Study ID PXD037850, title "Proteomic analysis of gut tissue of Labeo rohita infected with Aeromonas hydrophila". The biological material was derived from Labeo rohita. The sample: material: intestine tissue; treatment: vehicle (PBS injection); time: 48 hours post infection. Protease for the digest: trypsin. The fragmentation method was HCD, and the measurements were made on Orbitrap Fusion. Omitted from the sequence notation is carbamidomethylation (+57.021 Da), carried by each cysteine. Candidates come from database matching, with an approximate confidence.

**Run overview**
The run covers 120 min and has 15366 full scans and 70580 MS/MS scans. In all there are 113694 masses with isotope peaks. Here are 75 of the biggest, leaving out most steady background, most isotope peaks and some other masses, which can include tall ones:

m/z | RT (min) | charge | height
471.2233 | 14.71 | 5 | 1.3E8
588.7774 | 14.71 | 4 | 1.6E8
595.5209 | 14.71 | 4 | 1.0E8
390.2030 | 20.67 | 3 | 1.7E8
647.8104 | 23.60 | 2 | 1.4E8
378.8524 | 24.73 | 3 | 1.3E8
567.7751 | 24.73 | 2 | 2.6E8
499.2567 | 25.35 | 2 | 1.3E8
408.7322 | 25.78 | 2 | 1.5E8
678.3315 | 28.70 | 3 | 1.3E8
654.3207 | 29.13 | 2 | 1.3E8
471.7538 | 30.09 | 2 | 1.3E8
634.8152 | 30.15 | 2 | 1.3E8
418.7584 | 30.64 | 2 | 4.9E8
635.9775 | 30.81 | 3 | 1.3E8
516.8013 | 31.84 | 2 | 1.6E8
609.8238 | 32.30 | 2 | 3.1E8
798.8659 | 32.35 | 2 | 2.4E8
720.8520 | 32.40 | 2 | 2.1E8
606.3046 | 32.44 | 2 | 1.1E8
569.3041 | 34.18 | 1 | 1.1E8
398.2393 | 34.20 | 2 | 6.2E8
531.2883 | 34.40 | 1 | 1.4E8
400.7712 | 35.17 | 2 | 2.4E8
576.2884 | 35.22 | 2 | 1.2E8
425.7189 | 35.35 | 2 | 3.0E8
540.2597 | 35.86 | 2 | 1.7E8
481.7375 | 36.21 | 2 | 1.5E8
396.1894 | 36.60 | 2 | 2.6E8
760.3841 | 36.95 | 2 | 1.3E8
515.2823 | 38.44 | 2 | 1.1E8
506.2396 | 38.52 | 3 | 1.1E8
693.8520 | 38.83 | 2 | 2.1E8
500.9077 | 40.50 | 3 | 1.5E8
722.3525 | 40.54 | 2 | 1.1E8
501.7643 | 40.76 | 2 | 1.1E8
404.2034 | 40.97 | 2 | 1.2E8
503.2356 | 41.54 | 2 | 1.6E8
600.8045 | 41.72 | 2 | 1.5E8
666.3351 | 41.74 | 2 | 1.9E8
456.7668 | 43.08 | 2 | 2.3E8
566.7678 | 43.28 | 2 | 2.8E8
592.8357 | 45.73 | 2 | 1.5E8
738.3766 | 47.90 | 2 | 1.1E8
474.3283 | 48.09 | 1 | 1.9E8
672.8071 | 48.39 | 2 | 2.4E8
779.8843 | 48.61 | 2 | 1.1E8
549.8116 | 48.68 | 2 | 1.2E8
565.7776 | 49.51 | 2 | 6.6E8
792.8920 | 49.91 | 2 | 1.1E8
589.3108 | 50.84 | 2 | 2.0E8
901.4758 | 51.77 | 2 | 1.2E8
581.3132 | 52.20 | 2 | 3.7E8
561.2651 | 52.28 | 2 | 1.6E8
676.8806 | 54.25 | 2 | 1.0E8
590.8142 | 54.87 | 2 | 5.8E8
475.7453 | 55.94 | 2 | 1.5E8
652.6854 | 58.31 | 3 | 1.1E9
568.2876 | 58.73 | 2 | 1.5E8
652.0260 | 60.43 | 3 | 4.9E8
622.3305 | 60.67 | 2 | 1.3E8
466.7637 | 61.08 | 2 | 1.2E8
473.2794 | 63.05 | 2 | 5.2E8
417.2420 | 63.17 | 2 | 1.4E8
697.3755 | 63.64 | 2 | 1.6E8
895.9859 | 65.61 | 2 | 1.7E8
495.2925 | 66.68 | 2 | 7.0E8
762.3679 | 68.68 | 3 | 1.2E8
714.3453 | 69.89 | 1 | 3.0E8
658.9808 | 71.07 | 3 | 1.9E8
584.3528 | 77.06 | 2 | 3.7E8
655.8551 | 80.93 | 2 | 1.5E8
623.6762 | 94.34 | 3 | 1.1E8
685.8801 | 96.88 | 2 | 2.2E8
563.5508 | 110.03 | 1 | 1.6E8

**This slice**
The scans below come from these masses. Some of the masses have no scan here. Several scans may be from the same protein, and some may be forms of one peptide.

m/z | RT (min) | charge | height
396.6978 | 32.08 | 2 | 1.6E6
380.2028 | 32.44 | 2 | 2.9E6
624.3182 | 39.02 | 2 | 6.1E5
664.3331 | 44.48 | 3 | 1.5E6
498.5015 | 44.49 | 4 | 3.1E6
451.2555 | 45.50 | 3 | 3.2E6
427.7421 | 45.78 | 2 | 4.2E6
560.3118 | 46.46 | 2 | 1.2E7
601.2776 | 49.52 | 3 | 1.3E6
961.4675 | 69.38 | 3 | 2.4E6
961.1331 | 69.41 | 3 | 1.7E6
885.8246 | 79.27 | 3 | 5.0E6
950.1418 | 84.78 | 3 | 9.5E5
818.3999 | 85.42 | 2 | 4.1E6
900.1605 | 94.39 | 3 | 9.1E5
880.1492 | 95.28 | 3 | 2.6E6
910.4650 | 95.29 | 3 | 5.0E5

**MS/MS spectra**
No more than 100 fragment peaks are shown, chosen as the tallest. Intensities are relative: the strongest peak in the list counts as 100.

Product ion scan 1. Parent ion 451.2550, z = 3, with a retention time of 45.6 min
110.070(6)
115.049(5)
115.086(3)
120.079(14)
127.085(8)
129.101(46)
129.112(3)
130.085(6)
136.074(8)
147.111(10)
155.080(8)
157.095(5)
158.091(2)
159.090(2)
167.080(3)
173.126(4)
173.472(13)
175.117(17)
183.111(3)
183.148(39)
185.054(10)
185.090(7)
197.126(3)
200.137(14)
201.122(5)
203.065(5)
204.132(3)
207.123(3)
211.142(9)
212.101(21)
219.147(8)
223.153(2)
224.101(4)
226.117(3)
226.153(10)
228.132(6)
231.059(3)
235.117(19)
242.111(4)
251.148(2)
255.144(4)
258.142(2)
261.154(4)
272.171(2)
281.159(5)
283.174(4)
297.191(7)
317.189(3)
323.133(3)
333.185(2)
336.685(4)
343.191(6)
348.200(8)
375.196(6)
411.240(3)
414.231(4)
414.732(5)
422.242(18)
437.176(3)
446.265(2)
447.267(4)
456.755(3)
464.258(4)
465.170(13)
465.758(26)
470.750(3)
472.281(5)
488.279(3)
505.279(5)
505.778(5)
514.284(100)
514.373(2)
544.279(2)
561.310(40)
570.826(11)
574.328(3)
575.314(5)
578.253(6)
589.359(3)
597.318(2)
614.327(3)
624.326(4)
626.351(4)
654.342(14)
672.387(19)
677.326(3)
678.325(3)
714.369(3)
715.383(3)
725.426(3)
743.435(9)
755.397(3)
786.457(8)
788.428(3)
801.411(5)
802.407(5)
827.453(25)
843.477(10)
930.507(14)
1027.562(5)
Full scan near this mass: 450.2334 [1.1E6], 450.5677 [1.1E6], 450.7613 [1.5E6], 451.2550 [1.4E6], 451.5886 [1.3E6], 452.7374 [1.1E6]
Peak identities:
* 175.12 = y1
* 317.19 = y3
* 464.26 = y4
* 561.31 = y5
* 281.16 = y5²⁺
* 786.46 = y7
* 843.48 = y8
* 930.51 = y9
* 465.76 = y9²⁺
* 1027.56 = y10
* 514.28 = y10²⁺
* 570.83 = y11²⁺
* 115.05 = b2
* 212.10 = b3
* 158.09 = y1-NH3
* 544.28 = y5-NH3
* 456.76 = y9-H2O²⁺
* 505.28 = y10-H2O²⁺
* 127.09 = internal GP-CO
* 155.08 = internal GP
* 157.10 = internal PS-CO
* 167.08 = internal PS-H2O
* 183.15 = internal PL-CO
* 185.09 = internal PS
* 211.14 = internal PL
* 224.10 = internal PSG-H2O
* 226.15 = internal PK
* 242.11 = internal PSG
* 283.17 = internal GPK
* 120.08 = imm(F)
* 129.11 = imm(R)
* 505.78 = y10-H2O²⁺+i
Possible identities:
* GGPLPSGPKPFAAR [0.99]
Source protein: Adenylyl cyclase-associated protein (H4Q32_006205, A0ABQ8LQF4)

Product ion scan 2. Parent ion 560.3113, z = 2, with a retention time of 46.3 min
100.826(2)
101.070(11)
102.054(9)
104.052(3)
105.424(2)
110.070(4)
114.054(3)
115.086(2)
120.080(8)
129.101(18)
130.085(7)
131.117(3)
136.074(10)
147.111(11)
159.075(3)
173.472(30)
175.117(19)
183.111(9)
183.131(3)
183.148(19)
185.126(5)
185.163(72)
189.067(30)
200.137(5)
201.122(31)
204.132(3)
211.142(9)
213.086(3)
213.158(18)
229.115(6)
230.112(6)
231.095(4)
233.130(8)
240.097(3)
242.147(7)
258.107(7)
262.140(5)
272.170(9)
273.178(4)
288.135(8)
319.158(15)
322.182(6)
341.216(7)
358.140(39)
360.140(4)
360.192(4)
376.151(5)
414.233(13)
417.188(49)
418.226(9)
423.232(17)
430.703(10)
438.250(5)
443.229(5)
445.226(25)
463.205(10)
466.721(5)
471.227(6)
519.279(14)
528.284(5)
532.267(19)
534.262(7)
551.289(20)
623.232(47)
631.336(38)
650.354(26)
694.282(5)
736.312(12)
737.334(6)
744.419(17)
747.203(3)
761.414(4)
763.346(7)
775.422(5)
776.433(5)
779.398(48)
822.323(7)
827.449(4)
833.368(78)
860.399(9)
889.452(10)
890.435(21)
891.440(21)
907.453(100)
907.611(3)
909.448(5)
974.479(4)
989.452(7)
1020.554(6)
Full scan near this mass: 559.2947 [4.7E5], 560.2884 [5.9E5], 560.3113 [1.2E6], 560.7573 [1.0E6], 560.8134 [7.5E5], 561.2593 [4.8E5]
Peak identities:
* 175.12 = y1
* 322.18 = y2
* 423.23 = y3
* 551.29 = y4
* 650.35 = y5
* 779.40 = y6
* 907.45 = y7
* 213.16 = b2
* 341.22 = b3
* 534.26 = y4-NH3
* 889.45 = y7-H2O
* 890.44 = y7-NH3
* 445.23 = y7-H2O²⁺
* 185.16 = a2
* 101.07 = imm(Q)
* 102.05 = imm(E)
* 120.08 = imm(F)
* 891.44 = y7-NH3+i
Possible identities:
* VIQEVQTFR [0.99]
Source protein: Adenylyl cyclase-associated protein (H4Q32_006205, A0ABQ8LQF4)
Probably mixed in: MGVPICGACR, 2+, precursor 560.76. Ions: b2 189.07, b3 288.14, y4 463.21, y5 623.23, y6 736.31, y7 833.37, y9 989.45

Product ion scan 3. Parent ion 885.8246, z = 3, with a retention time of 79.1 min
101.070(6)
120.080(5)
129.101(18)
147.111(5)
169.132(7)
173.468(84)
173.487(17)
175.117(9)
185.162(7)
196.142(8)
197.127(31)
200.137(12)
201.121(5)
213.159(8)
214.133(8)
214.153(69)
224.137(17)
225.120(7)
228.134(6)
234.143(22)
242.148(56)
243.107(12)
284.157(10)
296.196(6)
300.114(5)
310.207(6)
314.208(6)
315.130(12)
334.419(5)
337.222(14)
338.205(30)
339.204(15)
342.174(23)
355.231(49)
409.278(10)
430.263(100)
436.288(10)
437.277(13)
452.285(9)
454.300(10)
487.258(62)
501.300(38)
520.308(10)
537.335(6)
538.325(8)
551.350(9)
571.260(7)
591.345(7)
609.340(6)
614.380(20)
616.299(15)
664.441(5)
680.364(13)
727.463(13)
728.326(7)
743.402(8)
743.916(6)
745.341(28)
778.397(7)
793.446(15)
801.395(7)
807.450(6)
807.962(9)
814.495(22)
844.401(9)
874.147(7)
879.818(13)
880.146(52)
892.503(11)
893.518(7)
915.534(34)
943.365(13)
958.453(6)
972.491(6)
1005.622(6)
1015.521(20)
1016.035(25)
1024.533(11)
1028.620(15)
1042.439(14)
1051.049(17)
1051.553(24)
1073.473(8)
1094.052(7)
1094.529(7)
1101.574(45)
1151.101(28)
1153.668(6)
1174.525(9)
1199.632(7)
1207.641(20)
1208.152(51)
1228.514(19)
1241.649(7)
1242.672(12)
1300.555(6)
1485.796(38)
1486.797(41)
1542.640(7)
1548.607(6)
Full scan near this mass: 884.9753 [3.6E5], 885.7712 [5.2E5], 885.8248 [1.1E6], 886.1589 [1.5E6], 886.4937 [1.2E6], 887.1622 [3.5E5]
Peak identities:
* 147.11 = y1
* 234.14 = y2
* 430.26 = y4
* 501.30 = y5
* 614.38 = y6
* 727.46 = y7
* 814.50 = y8
* 915.53 = y9
* 1028.62 = y10
* 1485.80 = y15
* 743.40 = y15²⁺
* 807.45 = y16²⁺
* 1015.52 = y20²⁺
* 1051.05 = y21²⁺
* 1101.57 = y22²⁺
* 1151.10 = y23²⁺
* 1207.64 = y24²⁺
* 242.15 = b2
* 355.23 = b3
* 454.30 = b4
* 129.10 = y1-H2O
* 224.14 = b2-H2O
* 225.12 = b2-NH3
* 337.22 = b3-H2O
* 338.21 = b3-NH3
* 436.29 = b4-H2O
* 437.28 = b4-NH3
* 537.34 = b5-H2O
* 538.33 = b5-NH3
* 1024.53 = b10-H2O
* 101.07 = a1
* 214.15 = a2
* 879.82 = precursor-H2O³⁺
* 880.15 = precursor-NH3³⁺
* 169.13 = internal PV-CO
* 185.16 = internal LV-CO
* 197.13 = internal PV
* 201.12 = internal VT
* 213.16 = internal LV
* 284.16 = internal PVS
* 300.11 = internal PSD
* 1051.55 = y21²⁺+i
* 1208.15 = y24²⁺+i
* 1486.80 = y15+i
Possible identities:
* QLLVTASNSQKPSDSALTSLLAPVSK [0.99]
Source protein: Adenylyl cyclase-associated protein (H4Q32_006205, A0ABQ8LQF4)

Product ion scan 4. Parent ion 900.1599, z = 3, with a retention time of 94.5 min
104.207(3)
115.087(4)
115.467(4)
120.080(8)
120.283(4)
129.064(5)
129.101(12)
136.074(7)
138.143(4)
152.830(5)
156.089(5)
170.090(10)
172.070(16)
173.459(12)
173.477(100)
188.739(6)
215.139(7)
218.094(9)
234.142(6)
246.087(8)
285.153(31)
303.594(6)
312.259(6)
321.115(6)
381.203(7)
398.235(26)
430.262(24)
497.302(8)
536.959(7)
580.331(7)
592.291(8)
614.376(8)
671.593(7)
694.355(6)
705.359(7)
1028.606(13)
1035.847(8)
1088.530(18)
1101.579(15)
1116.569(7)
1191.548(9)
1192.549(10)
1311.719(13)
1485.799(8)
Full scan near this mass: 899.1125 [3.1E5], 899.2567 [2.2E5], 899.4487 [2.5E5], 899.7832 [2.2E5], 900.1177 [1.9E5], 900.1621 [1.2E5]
Peak identities:
* 234.14 = y2
* 430.26 = y4
* 614.38 = y6
* 1485.80 = y15
* 1101.58 = y22²⁺
* 172.07 = b1
* 285.15 = b2
* 398.24 = b3
* 497.30 = b4
* 129.10 = y1-H2O
* 381.20 = b3-NH3
* 580.33 = b5-H2O
Possible identities:
* [Carbamyl]-QLLVTASNSQKPSDSALTSLLAPVSK [0.40]
Source protein: Adenylyl cyclase-associated protein (H4Q32_006205, A0ABQ8LQF4), if the peptide is right

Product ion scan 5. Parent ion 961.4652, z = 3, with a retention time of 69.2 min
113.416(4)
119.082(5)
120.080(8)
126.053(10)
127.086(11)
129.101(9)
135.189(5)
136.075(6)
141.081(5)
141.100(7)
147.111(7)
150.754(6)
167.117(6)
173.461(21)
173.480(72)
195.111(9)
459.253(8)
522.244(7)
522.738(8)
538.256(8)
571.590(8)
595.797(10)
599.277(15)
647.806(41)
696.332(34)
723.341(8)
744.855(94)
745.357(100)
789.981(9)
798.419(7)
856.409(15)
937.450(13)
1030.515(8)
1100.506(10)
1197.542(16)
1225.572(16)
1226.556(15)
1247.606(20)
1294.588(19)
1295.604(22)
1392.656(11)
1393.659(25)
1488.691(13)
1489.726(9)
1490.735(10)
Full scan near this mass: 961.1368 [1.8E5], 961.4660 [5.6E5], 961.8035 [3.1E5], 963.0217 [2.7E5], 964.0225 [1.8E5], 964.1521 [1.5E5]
Peak identities:
* 147.11 = y1
* 522.24 = y9²⁺
* 1100.51 = y10
* 1197.54 = y11
* 599.28 = y11²⁺
* 1294.59 = y12
* 647.81 = y12²⁺
* 696.33 = y13²⁺
* 1488.69 = y14
* 744.86 = y14²⁺
* 856.41 = b11
* 1225.57 = b16
* 1393.66 = b18
* 1490.74 = b19
* 129.10 = y1-H2O
* 167.12 = internal PP-CO
* 195.11 = internal PP
* 120.08 = imm(F)
* 745.36 = y14²⁺+i
Possible identities:
* TGPVASASGGAPSGGAPAPPPPGPPPPMDFDK selected as M+1 [0.90]
Source protein: Adenylyl cyclase-associated protein (H4Q32_006205, A0ABQ8LQF4)

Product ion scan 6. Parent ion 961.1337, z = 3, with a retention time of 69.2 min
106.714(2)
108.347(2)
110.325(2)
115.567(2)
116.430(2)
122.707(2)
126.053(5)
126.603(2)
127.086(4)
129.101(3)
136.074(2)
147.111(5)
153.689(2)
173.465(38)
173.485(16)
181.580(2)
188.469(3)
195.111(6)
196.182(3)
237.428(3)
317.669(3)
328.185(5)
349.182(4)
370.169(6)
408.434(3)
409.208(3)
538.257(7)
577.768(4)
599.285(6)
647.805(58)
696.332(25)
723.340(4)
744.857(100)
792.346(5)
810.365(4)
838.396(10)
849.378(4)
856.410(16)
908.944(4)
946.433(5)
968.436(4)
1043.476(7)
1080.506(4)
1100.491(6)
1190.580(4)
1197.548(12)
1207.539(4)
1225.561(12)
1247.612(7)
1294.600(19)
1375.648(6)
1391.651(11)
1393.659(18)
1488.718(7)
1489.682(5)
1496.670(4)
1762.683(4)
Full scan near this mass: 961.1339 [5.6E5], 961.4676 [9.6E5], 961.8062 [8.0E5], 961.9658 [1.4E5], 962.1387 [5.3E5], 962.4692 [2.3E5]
Peak identities:
* 147.11 = y1
* 409.21 = y3
* 849.38 = y7
* 946.43 = y8
* 1043.48 = y9
* 1100.49 = y10
* 1197.55 = y11
* 599.29 = y11²⁺
* 1294.60 = y12
* 647.81 = y12²⁺
* 1391.65 = y13
* 696.33 = y13²⁺
* 1488.72 = y14
* 744.86 = y14²⁺
* 856.41 = b11
* 1225.56 = b16
* 1393.66 = b18
* 129.10 = y1-H2O
* 838.40 = b11-H2O
* 1207.54 = b16-H2O
* 1375.65 = b18-H2O
* 195.11 = internal PP
* 349.18 = internal PPPG
* 370.17 = internal PSGGA
Possible identities:
* TGPVASASGGAPSGGAPAPPPPGPPPPMDFDK [0.90]
Source protein: Adenylyl cyclase-associated protein (H4Q32_006205, A0ABQ8LQF4)

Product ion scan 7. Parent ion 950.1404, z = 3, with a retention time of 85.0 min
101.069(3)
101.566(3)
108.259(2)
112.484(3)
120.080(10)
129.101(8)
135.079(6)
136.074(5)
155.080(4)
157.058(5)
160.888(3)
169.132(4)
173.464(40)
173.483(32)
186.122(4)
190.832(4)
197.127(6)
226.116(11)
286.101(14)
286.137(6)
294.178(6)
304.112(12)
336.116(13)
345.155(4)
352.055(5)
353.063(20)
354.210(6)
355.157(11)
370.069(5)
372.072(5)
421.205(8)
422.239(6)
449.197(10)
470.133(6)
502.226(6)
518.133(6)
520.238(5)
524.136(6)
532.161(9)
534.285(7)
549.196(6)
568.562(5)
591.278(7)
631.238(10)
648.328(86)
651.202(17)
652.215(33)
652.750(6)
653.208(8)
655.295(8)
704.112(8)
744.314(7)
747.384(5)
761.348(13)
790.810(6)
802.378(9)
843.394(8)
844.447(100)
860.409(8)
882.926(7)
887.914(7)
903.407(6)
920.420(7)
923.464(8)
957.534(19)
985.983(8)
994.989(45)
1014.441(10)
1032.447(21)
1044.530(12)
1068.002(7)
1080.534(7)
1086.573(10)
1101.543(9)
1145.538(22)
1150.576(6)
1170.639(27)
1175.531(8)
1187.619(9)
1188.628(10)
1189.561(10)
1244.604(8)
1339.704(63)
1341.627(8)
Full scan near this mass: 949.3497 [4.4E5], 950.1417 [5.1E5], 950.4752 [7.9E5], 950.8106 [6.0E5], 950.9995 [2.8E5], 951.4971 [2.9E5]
Peak identities:
* 294.18 = y2
* 422.24 = y3
* 648.33 = y5
* 844.45 = y7
* 957.53 = y8
* 1086.57 = y9
* 1187.62 = y10
* 994.99 = y17²⁺
* 1044.53 = y18²⁺
* 304.11 = b3
* 549.20 = b5
* 761.35 = b7
* 860.41 = b8
* 129.10 = y1-H2O
* 985.98 = y17-H2O²⁺
* 157.06 = b2-H2O
* 286.10 = b3-H2O
* 532.16 = b5-NH3
* 631.24 = b6-NH3
* 744.31 = b7-NH3
* 843.39 = b8-NH3
* 345.16 = internal MNV
* 354.21 = internal PQK
* 355.16 = internal PEQ
* 502.23 = internal PEQF
* 655.30 = internal PQKDGE
* 101.07 = imm(Q)
* 120.08 = imm(F)
* 1188.63 = y10+i
Possible identities:
* SSEMNVLVPQKDGEFTELPVPEQFK [0.90]
Source protein: Adenylyl cyclase-associated protein (H4Q32_006205, A0ABQ8LQF4)

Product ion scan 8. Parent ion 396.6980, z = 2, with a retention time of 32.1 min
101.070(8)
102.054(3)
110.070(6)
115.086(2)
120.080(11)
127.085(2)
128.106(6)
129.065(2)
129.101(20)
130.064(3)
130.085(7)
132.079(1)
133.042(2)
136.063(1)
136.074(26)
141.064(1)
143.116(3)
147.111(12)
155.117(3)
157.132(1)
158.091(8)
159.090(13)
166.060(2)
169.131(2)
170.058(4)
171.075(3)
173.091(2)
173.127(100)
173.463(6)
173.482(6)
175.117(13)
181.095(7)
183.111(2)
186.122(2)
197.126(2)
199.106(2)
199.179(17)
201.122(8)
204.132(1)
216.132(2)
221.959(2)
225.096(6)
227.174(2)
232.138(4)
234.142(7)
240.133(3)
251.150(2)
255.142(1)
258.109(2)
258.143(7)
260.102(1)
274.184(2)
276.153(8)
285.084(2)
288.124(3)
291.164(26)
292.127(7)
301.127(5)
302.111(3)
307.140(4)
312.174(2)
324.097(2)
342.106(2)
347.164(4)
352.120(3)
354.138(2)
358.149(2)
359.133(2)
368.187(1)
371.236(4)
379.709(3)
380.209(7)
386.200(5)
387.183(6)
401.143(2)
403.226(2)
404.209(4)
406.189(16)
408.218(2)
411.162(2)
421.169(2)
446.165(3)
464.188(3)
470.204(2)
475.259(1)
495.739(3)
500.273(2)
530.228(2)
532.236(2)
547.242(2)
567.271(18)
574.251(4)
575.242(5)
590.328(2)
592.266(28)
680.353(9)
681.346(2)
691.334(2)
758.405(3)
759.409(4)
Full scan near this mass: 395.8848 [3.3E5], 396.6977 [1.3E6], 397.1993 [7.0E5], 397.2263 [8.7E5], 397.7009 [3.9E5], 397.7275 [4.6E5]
Peak identities:
* 147.11 = y1
* 234.14 = y2
* 291.16 = y3
* 406.19 = y4
* 592.27 = y5
* 691.33 = y6
* 201.12 = b2
* 129.10 = y1-H2O
* 130.09 = y1-NH3
* 216.13 = y2-H2O
* 574.25 = y5-H2O
* 575.24 = y5-NH3
* 288.12 = y5-NH3²⁺
* 183.11 = b2-H2O
* 173.13 = a2
* 359.13 = internal WDG
* 446.17 = internal WDGS
* 159.09 = imm(W)
Possible identities:
* TVWDGSK [0.99]
Source protein: Adenylyl cyclase-associated protein (H4Q32_006205, A0ABQ8LQF4)

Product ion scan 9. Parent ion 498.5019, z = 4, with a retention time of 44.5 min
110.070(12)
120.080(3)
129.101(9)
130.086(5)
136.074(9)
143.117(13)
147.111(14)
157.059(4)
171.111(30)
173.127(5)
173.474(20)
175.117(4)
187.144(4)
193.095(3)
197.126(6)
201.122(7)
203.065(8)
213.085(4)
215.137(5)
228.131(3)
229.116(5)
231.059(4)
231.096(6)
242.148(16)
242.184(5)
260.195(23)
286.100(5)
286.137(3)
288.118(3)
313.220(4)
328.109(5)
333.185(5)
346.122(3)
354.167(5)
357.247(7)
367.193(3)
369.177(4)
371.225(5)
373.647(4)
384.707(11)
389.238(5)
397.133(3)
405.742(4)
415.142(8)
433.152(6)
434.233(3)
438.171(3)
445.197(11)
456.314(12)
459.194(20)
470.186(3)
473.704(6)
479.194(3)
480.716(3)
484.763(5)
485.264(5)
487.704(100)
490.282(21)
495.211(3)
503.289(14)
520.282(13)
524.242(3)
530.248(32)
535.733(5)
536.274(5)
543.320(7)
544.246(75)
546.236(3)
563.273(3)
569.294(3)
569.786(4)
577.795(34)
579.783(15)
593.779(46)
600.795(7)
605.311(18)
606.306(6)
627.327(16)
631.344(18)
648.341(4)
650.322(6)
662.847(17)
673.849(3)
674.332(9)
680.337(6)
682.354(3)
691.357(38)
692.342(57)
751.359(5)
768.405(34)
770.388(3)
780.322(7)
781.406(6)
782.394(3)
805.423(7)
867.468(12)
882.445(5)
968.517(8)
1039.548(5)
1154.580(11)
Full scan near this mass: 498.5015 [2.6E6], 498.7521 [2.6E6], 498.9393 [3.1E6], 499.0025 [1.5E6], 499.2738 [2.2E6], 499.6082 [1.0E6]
Peak identities:
* 147.11 = y1
* 260.20 = y2
* 389.24 = y3
* 490.28 = y4
* 605.31 = y5
* 692.34 = y6
* 805.42 = y7
* 229.12 = b2
* 780.32 = b7
* 459.19 = b8²⁺
* 487.70 = b9²⁺
* 544.25 = b10²⁺
* 593.78 = b11²⁺
* 650.32 = b12²⁺
* 129.10 = y1-H2O
* 130.09 = y1-NH3
* 242.18 = y2-H2O
* 371.23 = y3-H2O
* 674.33 = y6-H2O
* 479.19 = b9-NH3²⁺
* 535.73 = b10-NH3²⁺
* 201.12 = a2
* 203.07 = internal SD
* 213.09 = internal TE-H2O
* 231.10 = internal TE
* 328.11 = internal DTE-H2O
* 346.12 = internal DTE
* 433.15 = internal SDTE
* 438.17 = internal HDNA
* 110.07 = imm(H)
Possible identities:
* VENHDNAHGLVISDTELK [0.99]
Source protein: Adenylyl cyclase-associated protein (H4Q32_006205, A0ABQ8LQF4)
Probably mixed in: LGAVDATVHQGLASR, 3+, precursor 498.94. Ions: b2 171.11, y1 175.12, b3 242.15, y3 333.19, y5 503.29, y6 631.34, y7 768.41, y8 867.47, y9 968.52, y11 1154.58

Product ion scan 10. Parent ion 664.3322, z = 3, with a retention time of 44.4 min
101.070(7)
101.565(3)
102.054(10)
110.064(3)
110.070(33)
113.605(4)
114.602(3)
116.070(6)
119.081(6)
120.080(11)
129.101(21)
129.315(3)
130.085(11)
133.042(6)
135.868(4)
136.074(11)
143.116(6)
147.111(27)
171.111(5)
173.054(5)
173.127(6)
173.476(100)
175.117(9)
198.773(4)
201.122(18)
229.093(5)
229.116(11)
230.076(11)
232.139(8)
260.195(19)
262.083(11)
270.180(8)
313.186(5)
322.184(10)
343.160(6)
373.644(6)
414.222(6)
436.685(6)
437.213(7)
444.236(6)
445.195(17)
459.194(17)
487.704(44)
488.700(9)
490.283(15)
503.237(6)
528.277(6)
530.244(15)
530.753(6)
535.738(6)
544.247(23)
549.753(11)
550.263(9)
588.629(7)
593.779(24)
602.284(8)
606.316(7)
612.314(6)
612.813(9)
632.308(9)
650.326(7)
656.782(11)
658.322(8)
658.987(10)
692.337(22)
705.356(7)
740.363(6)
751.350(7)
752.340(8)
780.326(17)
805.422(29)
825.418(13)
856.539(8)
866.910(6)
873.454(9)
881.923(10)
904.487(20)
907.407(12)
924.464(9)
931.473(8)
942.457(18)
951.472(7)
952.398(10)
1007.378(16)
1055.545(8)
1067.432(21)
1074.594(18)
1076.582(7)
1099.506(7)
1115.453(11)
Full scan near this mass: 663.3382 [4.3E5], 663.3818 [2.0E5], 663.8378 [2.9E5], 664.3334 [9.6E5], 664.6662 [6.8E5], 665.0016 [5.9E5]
Same neutral mass as scan 9, at another charge and at about the same time. Shared peaks include that scan's b10²⁺, b11²⁺, b12²⁺, y1, y2, y4, y6 and y7.
Peak identities:
* 147.11 = y1
* 260.20 = y2
* 490.28 = y4
* 692.34 = y6
* 805.42 = y7
* 904.49 = y8
* 1074.59 = y10
* 881.92 = y16²⁺
* 229.12 = b2
* 343.16 = b3
* 780.33 = b7
* 459.19 = b8²⁺
* 487.70 = b9²⁺
* 544.25 = b10²⁺
* 593.78 = b11²⁺
* 650.33 = b12²⁺
* 751.35 = b14²⁺
* 129.10 = y1-H2O
* 130.09 = y1-NH3
* 444.24 = y8-NH3²⁺
* 535.74 = b10-NH3²⁺
* 201.12 = a2
* 658.32 = precursor-H2O³⁺
* 270.18 = internal GLV
* 102.05 = imm(E)
* 110.07 = imm(H)
Possible identities:
* VENHDNAHGLVISDTELK [0.99]
Source protein: Adenylyl cyclase-associated protein (H4Q32_006205, A0ABQ8LQF4)

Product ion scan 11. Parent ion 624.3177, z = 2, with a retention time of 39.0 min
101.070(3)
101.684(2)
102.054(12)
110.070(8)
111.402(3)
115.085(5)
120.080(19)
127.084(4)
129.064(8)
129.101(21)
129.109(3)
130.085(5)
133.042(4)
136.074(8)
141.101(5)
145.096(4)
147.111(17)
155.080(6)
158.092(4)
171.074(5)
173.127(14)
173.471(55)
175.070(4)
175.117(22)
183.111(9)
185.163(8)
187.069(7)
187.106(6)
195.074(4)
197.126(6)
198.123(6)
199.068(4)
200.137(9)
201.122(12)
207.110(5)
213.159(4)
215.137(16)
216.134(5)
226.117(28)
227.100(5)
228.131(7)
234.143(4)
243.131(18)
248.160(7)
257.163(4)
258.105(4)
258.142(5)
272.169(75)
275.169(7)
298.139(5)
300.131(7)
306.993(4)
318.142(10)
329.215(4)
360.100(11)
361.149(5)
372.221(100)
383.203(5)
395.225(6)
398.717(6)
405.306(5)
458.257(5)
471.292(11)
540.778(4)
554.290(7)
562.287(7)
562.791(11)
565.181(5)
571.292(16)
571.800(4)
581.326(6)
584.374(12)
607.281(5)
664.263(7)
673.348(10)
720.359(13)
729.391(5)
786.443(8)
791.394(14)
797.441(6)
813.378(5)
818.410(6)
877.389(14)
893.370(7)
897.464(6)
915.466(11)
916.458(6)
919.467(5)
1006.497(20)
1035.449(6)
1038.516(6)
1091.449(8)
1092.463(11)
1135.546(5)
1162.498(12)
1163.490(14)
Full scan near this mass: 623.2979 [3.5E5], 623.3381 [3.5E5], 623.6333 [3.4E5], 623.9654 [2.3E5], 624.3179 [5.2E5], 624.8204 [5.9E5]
Peak identities:
* 147.11 = y1
* 275.17 = y2
* 372.22 = y3
* 471.29 = y4
* 584.37 = y5
* 175.07 = b2
* 565.18 = b5
* 664.26 = b6
* 129.10 = y1-H2O
* 130.09 = y1-NH3
* 258.14 = y2-NH3
* 571.80 = y10-H2O²⁺
* 101.07 = imm(Q)
* 102.05 = imm(E)
Possible identities:
* SSEM[Oxidation]NVLVPQK [0.99]
Source protein: Adenylyl cyclase-associated protein (H4Q32_006205, A0ABQ8LQF4)
Probably mixed in: DEDVASAASSAAR, 2+, precursor 625.29. Ions: y1 175.12, b3 360.10, y6 562.29, y8 720.36, y9 791.39

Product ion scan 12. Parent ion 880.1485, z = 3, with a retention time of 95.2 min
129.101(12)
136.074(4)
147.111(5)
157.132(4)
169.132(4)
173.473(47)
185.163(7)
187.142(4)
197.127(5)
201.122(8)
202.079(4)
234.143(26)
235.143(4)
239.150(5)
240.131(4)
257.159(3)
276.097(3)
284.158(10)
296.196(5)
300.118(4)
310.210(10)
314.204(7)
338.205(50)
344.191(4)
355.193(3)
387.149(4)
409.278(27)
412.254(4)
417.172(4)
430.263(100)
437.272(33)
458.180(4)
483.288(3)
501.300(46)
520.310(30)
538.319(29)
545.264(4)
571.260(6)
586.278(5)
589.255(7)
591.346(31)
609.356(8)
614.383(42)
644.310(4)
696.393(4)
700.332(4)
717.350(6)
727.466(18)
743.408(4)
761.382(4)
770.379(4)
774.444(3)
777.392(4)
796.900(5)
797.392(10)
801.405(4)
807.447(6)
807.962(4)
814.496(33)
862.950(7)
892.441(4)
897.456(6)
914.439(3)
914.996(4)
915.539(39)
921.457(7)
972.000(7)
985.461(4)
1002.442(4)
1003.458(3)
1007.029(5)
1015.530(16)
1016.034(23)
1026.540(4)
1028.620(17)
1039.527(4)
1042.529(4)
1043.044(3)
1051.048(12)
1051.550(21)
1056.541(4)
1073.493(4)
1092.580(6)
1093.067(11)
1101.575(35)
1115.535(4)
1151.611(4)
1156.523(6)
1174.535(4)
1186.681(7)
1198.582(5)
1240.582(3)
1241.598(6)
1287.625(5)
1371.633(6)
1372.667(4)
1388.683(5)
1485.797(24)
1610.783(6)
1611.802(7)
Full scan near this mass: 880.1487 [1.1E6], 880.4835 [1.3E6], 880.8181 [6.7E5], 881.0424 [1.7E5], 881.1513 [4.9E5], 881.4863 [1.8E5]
Relative to scan 3, this peptide measures about 17.03 Da lighter. Recurring here: scan 3's y9, y10, y15, y15²⁺, y16²⁺, y20²⁺, y21²⁺ and y22²⁺. Shifted by that mass: that scan's b3 to 338.21, b4 to 437.27.
Peak identities:
* 147.11 = y1
* 234.14 = y2
* 430.26 = y4
* 501.30 = y5
* 614.38 = y6
* 727.47 = y7
* 814.50 = y8
* 915.54 = y9
* 1028.62 = y10
* 1186.68 = y12
* 1485.80 = y15
* 743.41 = y15²⁺
* 807.45 = y16²⁺
* 915.00 = y18²⁺
* 1015.53 = y20²⁺
* 1051.05 = y21²⁺
* 1101.58 = y22²⁺
* 338.21 = b3
* 437.27 = b4
* 538.32 = b5
* 609.36 = b6
* 696.39 = b7
* 897.46 = b9
* 770.38 = b15²⁺
* 1610.78 = b16
* 129.10 = y1-H2O
* 412.25 = y4-H2O
* 483.29 = y5-H2O
* 1007.03 = y20-NH3²⁺
* 1042.53 = y21-NH3²⁺
* 1092.58 = y22-H2O²⁺
* 1093.07 = y22-NH3²⁺
* 520.31 = b5-H2O
* 591.35 = b6-H2O
* 761.38 = b15-H2O²⁺
* 796.90 = b16-H2O²⁺
* 797.39 = b16-NH3²⁺
* 197.13 = a2
* 310.21 = a3
* 409.28 = a4
* 201.12 = internal VT
* 202.08 = internal SN
* 257.16 = internal QK
* 284.16 = internal PVS
* 296.20 = internal LVT-H2O
* 300.12 = internal PSD
* 314.20 = internal LVT
* 344.19 = internal SQK
* 355.19 = internal APVS
* 387.15 = internal PSDS
* 417.17 = internal SNSQ
* 235.14 = y2+i
* 1016.03 = y20²⁺+i
* 1051.55 = y21²⁺+i
Possible identities:
* [Gln->pyro-Glu]-QLLVTASNSQKPSDSALTSLLAPVSK [0.99]
Source protein: Adenylyl cyclase-associated protein (H4Q32_006205, A0ABQ8LQF4)

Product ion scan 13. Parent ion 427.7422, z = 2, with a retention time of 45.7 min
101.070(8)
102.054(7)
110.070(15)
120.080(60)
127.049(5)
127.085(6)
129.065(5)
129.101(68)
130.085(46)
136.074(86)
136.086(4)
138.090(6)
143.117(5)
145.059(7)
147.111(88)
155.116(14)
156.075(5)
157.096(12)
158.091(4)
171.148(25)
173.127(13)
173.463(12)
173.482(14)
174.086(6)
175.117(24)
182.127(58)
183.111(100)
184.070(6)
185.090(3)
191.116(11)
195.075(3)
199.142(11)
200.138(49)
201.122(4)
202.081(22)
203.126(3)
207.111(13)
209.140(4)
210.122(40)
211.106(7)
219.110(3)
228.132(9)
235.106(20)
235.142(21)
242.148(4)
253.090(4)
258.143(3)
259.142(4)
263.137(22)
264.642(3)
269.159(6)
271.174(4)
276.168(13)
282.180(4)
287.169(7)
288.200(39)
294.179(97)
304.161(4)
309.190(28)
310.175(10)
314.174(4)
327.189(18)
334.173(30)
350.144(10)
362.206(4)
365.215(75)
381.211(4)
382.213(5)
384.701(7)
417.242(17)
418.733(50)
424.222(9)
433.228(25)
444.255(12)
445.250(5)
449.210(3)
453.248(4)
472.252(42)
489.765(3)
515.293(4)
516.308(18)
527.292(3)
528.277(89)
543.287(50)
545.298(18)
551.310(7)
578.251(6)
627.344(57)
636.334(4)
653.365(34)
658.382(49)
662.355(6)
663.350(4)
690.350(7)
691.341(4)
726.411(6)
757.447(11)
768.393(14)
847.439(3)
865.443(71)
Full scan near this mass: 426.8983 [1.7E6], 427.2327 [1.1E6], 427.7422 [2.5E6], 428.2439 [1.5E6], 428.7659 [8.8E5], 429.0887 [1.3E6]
Peak identities:
* 147.11 = y1
* 294.18 = y2
* 365.22 = y3
* 528.28 = y4
* 264.64 = y4²⁺
* 627.34 = y5
* 314.17 = y5²⁺
* 726.41 = y6
* 228.13 = b2
* 129.10 = y1-H2O
* 130.09 = y1-NH3
* 276.17 = y2-H2O
* 210.12 = b2-H2O
* 211.11 = b2-NH3
* 309.19 = b3-H2O
* 310.18 = b3-NH3
* 472.25 = b4-H2O
* 543.29 = b5-H2O
* 690.35 = b6-H2O
* 691.34 = b6-NH3
* 101.07 = a1
* 200.14 = a2
* 418.73 = precursor-H2O²⁺
* 171.15 = internal VV-CO
* 191.12 = internal AF-CO
* 199.14 = internal VV
* 207.11 = internal YA-CO
* 219.11 = internal AF
* 235.11 = internal YA
* 235.14 = internal VY-CO
* 263.14 = internal VY
* 334.17 = internal VYA
* 362.21 = internal VVY
* 120.08 = imm(F)
* 136.07 = imm(Y)
Possible identities:
* QVVYAFK [0.99]
Source protein: Adenylyl cyclase-associated protein (H4Q32_006205, A0ABQ8LQF4)
Probably mixed in: VGGSLPDHVEIR, 3+, precursor 426.90. Ions: b2 157.10, y1 175.12, y2 288.20, y3 417.24, y4 516.31, y5 653.37, y6 768.39, y7 865.44

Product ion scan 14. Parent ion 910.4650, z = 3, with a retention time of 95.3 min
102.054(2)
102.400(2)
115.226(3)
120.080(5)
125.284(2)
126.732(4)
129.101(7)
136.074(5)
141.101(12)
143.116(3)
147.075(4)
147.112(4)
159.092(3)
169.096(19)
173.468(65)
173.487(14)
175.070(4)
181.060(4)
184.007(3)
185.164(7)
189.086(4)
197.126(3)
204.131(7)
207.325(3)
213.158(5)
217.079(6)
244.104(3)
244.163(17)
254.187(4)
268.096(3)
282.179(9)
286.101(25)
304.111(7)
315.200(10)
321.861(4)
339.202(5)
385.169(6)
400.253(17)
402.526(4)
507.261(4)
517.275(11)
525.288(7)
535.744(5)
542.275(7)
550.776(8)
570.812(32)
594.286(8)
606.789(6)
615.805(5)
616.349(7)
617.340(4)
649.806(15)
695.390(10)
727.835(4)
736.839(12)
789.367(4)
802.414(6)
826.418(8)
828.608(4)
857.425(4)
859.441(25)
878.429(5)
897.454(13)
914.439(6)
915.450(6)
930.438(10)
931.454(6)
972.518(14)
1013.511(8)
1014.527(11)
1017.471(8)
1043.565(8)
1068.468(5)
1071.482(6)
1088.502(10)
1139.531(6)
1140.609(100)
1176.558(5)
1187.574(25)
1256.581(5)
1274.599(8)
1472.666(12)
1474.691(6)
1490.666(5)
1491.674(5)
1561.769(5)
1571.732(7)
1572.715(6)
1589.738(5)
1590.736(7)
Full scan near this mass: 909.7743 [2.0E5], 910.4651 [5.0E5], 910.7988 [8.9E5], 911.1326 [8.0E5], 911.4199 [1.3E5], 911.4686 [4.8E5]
Peak identities:
* 147.11 = y1
* 244.16 = y2
* 315.20 = y3
* 517.28 = y5
* 616.35 = y6
* 802.41 = y7
* 859.44 = y8
* 972.52 = y9
* 1043.57 = y10
* 1140.61 = y11
* 570.81 = y11²⁺
* 175.07 = b2
* 930.44 = b8
* 1017.47 = b9
* 1088.50 = b10
* 1187.57 = b11
* 594.29 = b11²⁺
* 1274.60 = b12
* 1490.67 = b14
* 1589.74 = b15
* 129.10 = y1-H2O
* 1071.48 = b10-NH3
* 535.74 = b10-H2O²⁺
* 1256.58 = b12-H2O
* 1472.67 = b14-H2O
* 736.84 = b14-H2O²⁺
* 1571.73 = b15-H2O
* 1572.72 = b15-NH3
* 147.08 = a2
* 141.10 = internal PA-CO
* 169.10 = internal PA
* 189.09 = internal SE-CO
* 197.13 = internal VP
* 217.08 = internal SE
* 244.10 = internal GW
* 282.18 = internal PAL
* 286.10 = internal SES-H2O
* 304.11 = internal SES
* 339.20 = internal PALG
* 102.05 = imm(E)
* 120.08 = imm(F)
* 159.09 = imm(W)
* 1491.67 = b14+i
* 1590.74 = b15+i
Possible identities:
* SSPFFNHLSAVSESVPALGWVAMAPK [0.99]
Source protein: Adenylyl cyclase-associated protein (H4Q32_006205, A0ABQ8LQF4)

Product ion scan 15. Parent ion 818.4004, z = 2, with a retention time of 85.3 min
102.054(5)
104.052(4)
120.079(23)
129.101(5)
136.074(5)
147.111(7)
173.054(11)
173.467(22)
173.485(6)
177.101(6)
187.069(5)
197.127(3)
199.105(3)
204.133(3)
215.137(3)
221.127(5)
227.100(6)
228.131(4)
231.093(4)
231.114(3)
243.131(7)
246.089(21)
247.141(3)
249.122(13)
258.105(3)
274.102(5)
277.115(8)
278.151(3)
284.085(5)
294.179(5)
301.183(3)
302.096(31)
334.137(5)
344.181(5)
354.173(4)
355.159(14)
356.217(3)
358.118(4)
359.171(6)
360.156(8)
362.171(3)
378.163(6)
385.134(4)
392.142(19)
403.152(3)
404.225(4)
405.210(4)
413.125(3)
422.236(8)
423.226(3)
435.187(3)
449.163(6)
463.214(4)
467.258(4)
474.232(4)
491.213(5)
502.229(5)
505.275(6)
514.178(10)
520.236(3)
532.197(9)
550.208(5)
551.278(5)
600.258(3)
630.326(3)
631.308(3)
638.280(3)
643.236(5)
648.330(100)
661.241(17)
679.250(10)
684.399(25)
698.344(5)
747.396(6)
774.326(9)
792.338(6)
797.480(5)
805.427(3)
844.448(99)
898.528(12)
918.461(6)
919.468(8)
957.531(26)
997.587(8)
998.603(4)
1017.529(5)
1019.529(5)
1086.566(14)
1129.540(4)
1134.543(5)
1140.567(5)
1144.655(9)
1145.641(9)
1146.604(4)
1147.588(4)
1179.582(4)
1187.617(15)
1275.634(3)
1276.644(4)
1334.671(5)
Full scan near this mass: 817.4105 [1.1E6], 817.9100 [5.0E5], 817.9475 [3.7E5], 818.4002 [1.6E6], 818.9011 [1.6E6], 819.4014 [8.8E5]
Relative to scan 7, the neutral mass is about 1212.61 Da lighter. The peaks in common include scan 7's y2, y3, y5, y7, y8, y9 and y10.
Peak identities:
* 147.11 = y1
* 294.18 = y2
* 422.24 = y3
* 551.28 = y4
* 648.33 = y5
* 747.40 = y6
* 844.45 = y7
* 957.53 = y8
* 1086.57 = y9
* 1187.62 = y10
* 173.05 = b2
* 302.10 = b3
* 449.16 = b4
* 550.21 = b5
* 679.25 = b6
* 792.34 = b7
* 129.10 = y1-H2O
* 404.23 = y3-H2O
* 405.21 = y3-NH3
* 631.31 = y5-NH3
* 284.09 = b3-H2O
* 532.20 = b5-H2O
* 661.24 = b6-H2O
* 774.33 = b7-H2O
* 274.10 = a3
* 187.07 = internal GE
* 197.13 = internal PV
* 199.11 = internal PE-CO
* 215.14 = internal EL-CO
* 221.13 = internal FT-CO
* 227.10 = internal PE
* 231.09 = internal TE
* 243.13 = internal EL
* 249.12 = internal FT
* 258.11 = internal EQ
* 277.12 = internal EF
* 334.14 = internal GEF
* 344.18 = internal TEL
* 355.16 = internal PEQ
* 378.16 = internal EFT
* 435.19 = internal GEFT
* 698.34 = internal PVPEQF
* 102.05 = imm(E)
* 120.08 = imm(F)
Possible identities:
* DGEFTELPVPEQFK [0.99]
Source protein: Adenylyl cyclase-associated protein (H4Q32_006205, A0ABQ8LQF4)

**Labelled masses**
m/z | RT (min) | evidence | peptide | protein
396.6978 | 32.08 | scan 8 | TVWDGSK | Adenylyl cyclase-associated protein (A0ABQ8LQF4)
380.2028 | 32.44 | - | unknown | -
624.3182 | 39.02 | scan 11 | SSEM[Oxidation]NVLVPQK | Adenylyl cyclase-associated protein (A0ABQ8LQF4)
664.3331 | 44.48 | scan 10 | VENHDNAHGLVISDTELK | Adenylyl cyclase-associated protein (A0ABQ8LQF4)
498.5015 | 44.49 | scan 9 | VENHDNAHGLVISDTELK | Adenylyl cyclase-associated protein (A0ABQ8LQF4)
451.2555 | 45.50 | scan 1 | GGPLPSGPKPFAAR | Adenylyl cyclase-associated protein (A0ABQ8LQF4)
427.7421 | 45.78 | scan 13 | QVVYAFK | Adenylyl cyclase-associated protein (A0ABQ8LQF4)
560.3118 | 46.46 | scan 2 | VIQEVQTFR | Adenylyl cyclase-associated protein (A0ABQ8LQF4)
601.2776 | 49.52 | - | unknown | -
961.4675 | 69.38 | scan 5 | TGPVASASGGAPSGGAPAPPPPGPPPPMDFDK selected as M+1 | Adenylyl cyclase-associated protein (A0ABQ8LQF4)
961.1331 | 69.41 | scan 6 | TGPVASASGGAPSGGAPAPPPPGPPPPMDFDK | Adenylyl cyclase-associated protein (A0ABQ8LQF4)
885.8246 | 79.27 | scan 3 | QLLVTASNSQKPSDSALTSLLAPVSK | Adenylyl cyclase-associated protein (A0ABQ8LQF4)
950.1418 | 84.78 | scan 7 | SSEMNVLVPQKDGEFTELPVPEQFK | Adenylyl cyclase-associated protein (A0ABQ8LQF4)
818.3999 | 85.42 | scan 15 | DGEFTELPVPEQFK | Adenylyl cyclase-associated protein (A0ABQ8LQF4)
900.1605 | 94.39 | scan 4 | [Carbamyl]-QLLVTASNSQKPSDSALTSLLAPVSK (only a guess) | Adenylyl cyclase-associated protein (A0ABQ8LQF4), if the peptide is right
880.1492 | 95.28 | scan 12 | [Gln->pyro-Glu]-QLLVTASNSQKPSDSALTSLLAPVSK | Adenylyl cyclase-associated protein (A0ABQ8LQF4)
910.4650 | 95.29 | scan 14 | SSPFFNHLSAVSESVPALGWVAMAPK | Adenylyl cyclase-associated protein (A0ABQ8LQF4)

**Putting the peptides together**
- Scans 1, 2, 3, 5, 6, 7, 8, 9, 10, 11, 12, 13, 14 and 15: 11 peptides of Adenylyl cyclase-associated protein (H4Q32_006205, A0ABQ8LQF4). These scans cover residues 98-132, 137-162, 223-254, 301-314, 338-362 and 441-472 of its 482 residues. Scan 4 may belong here too.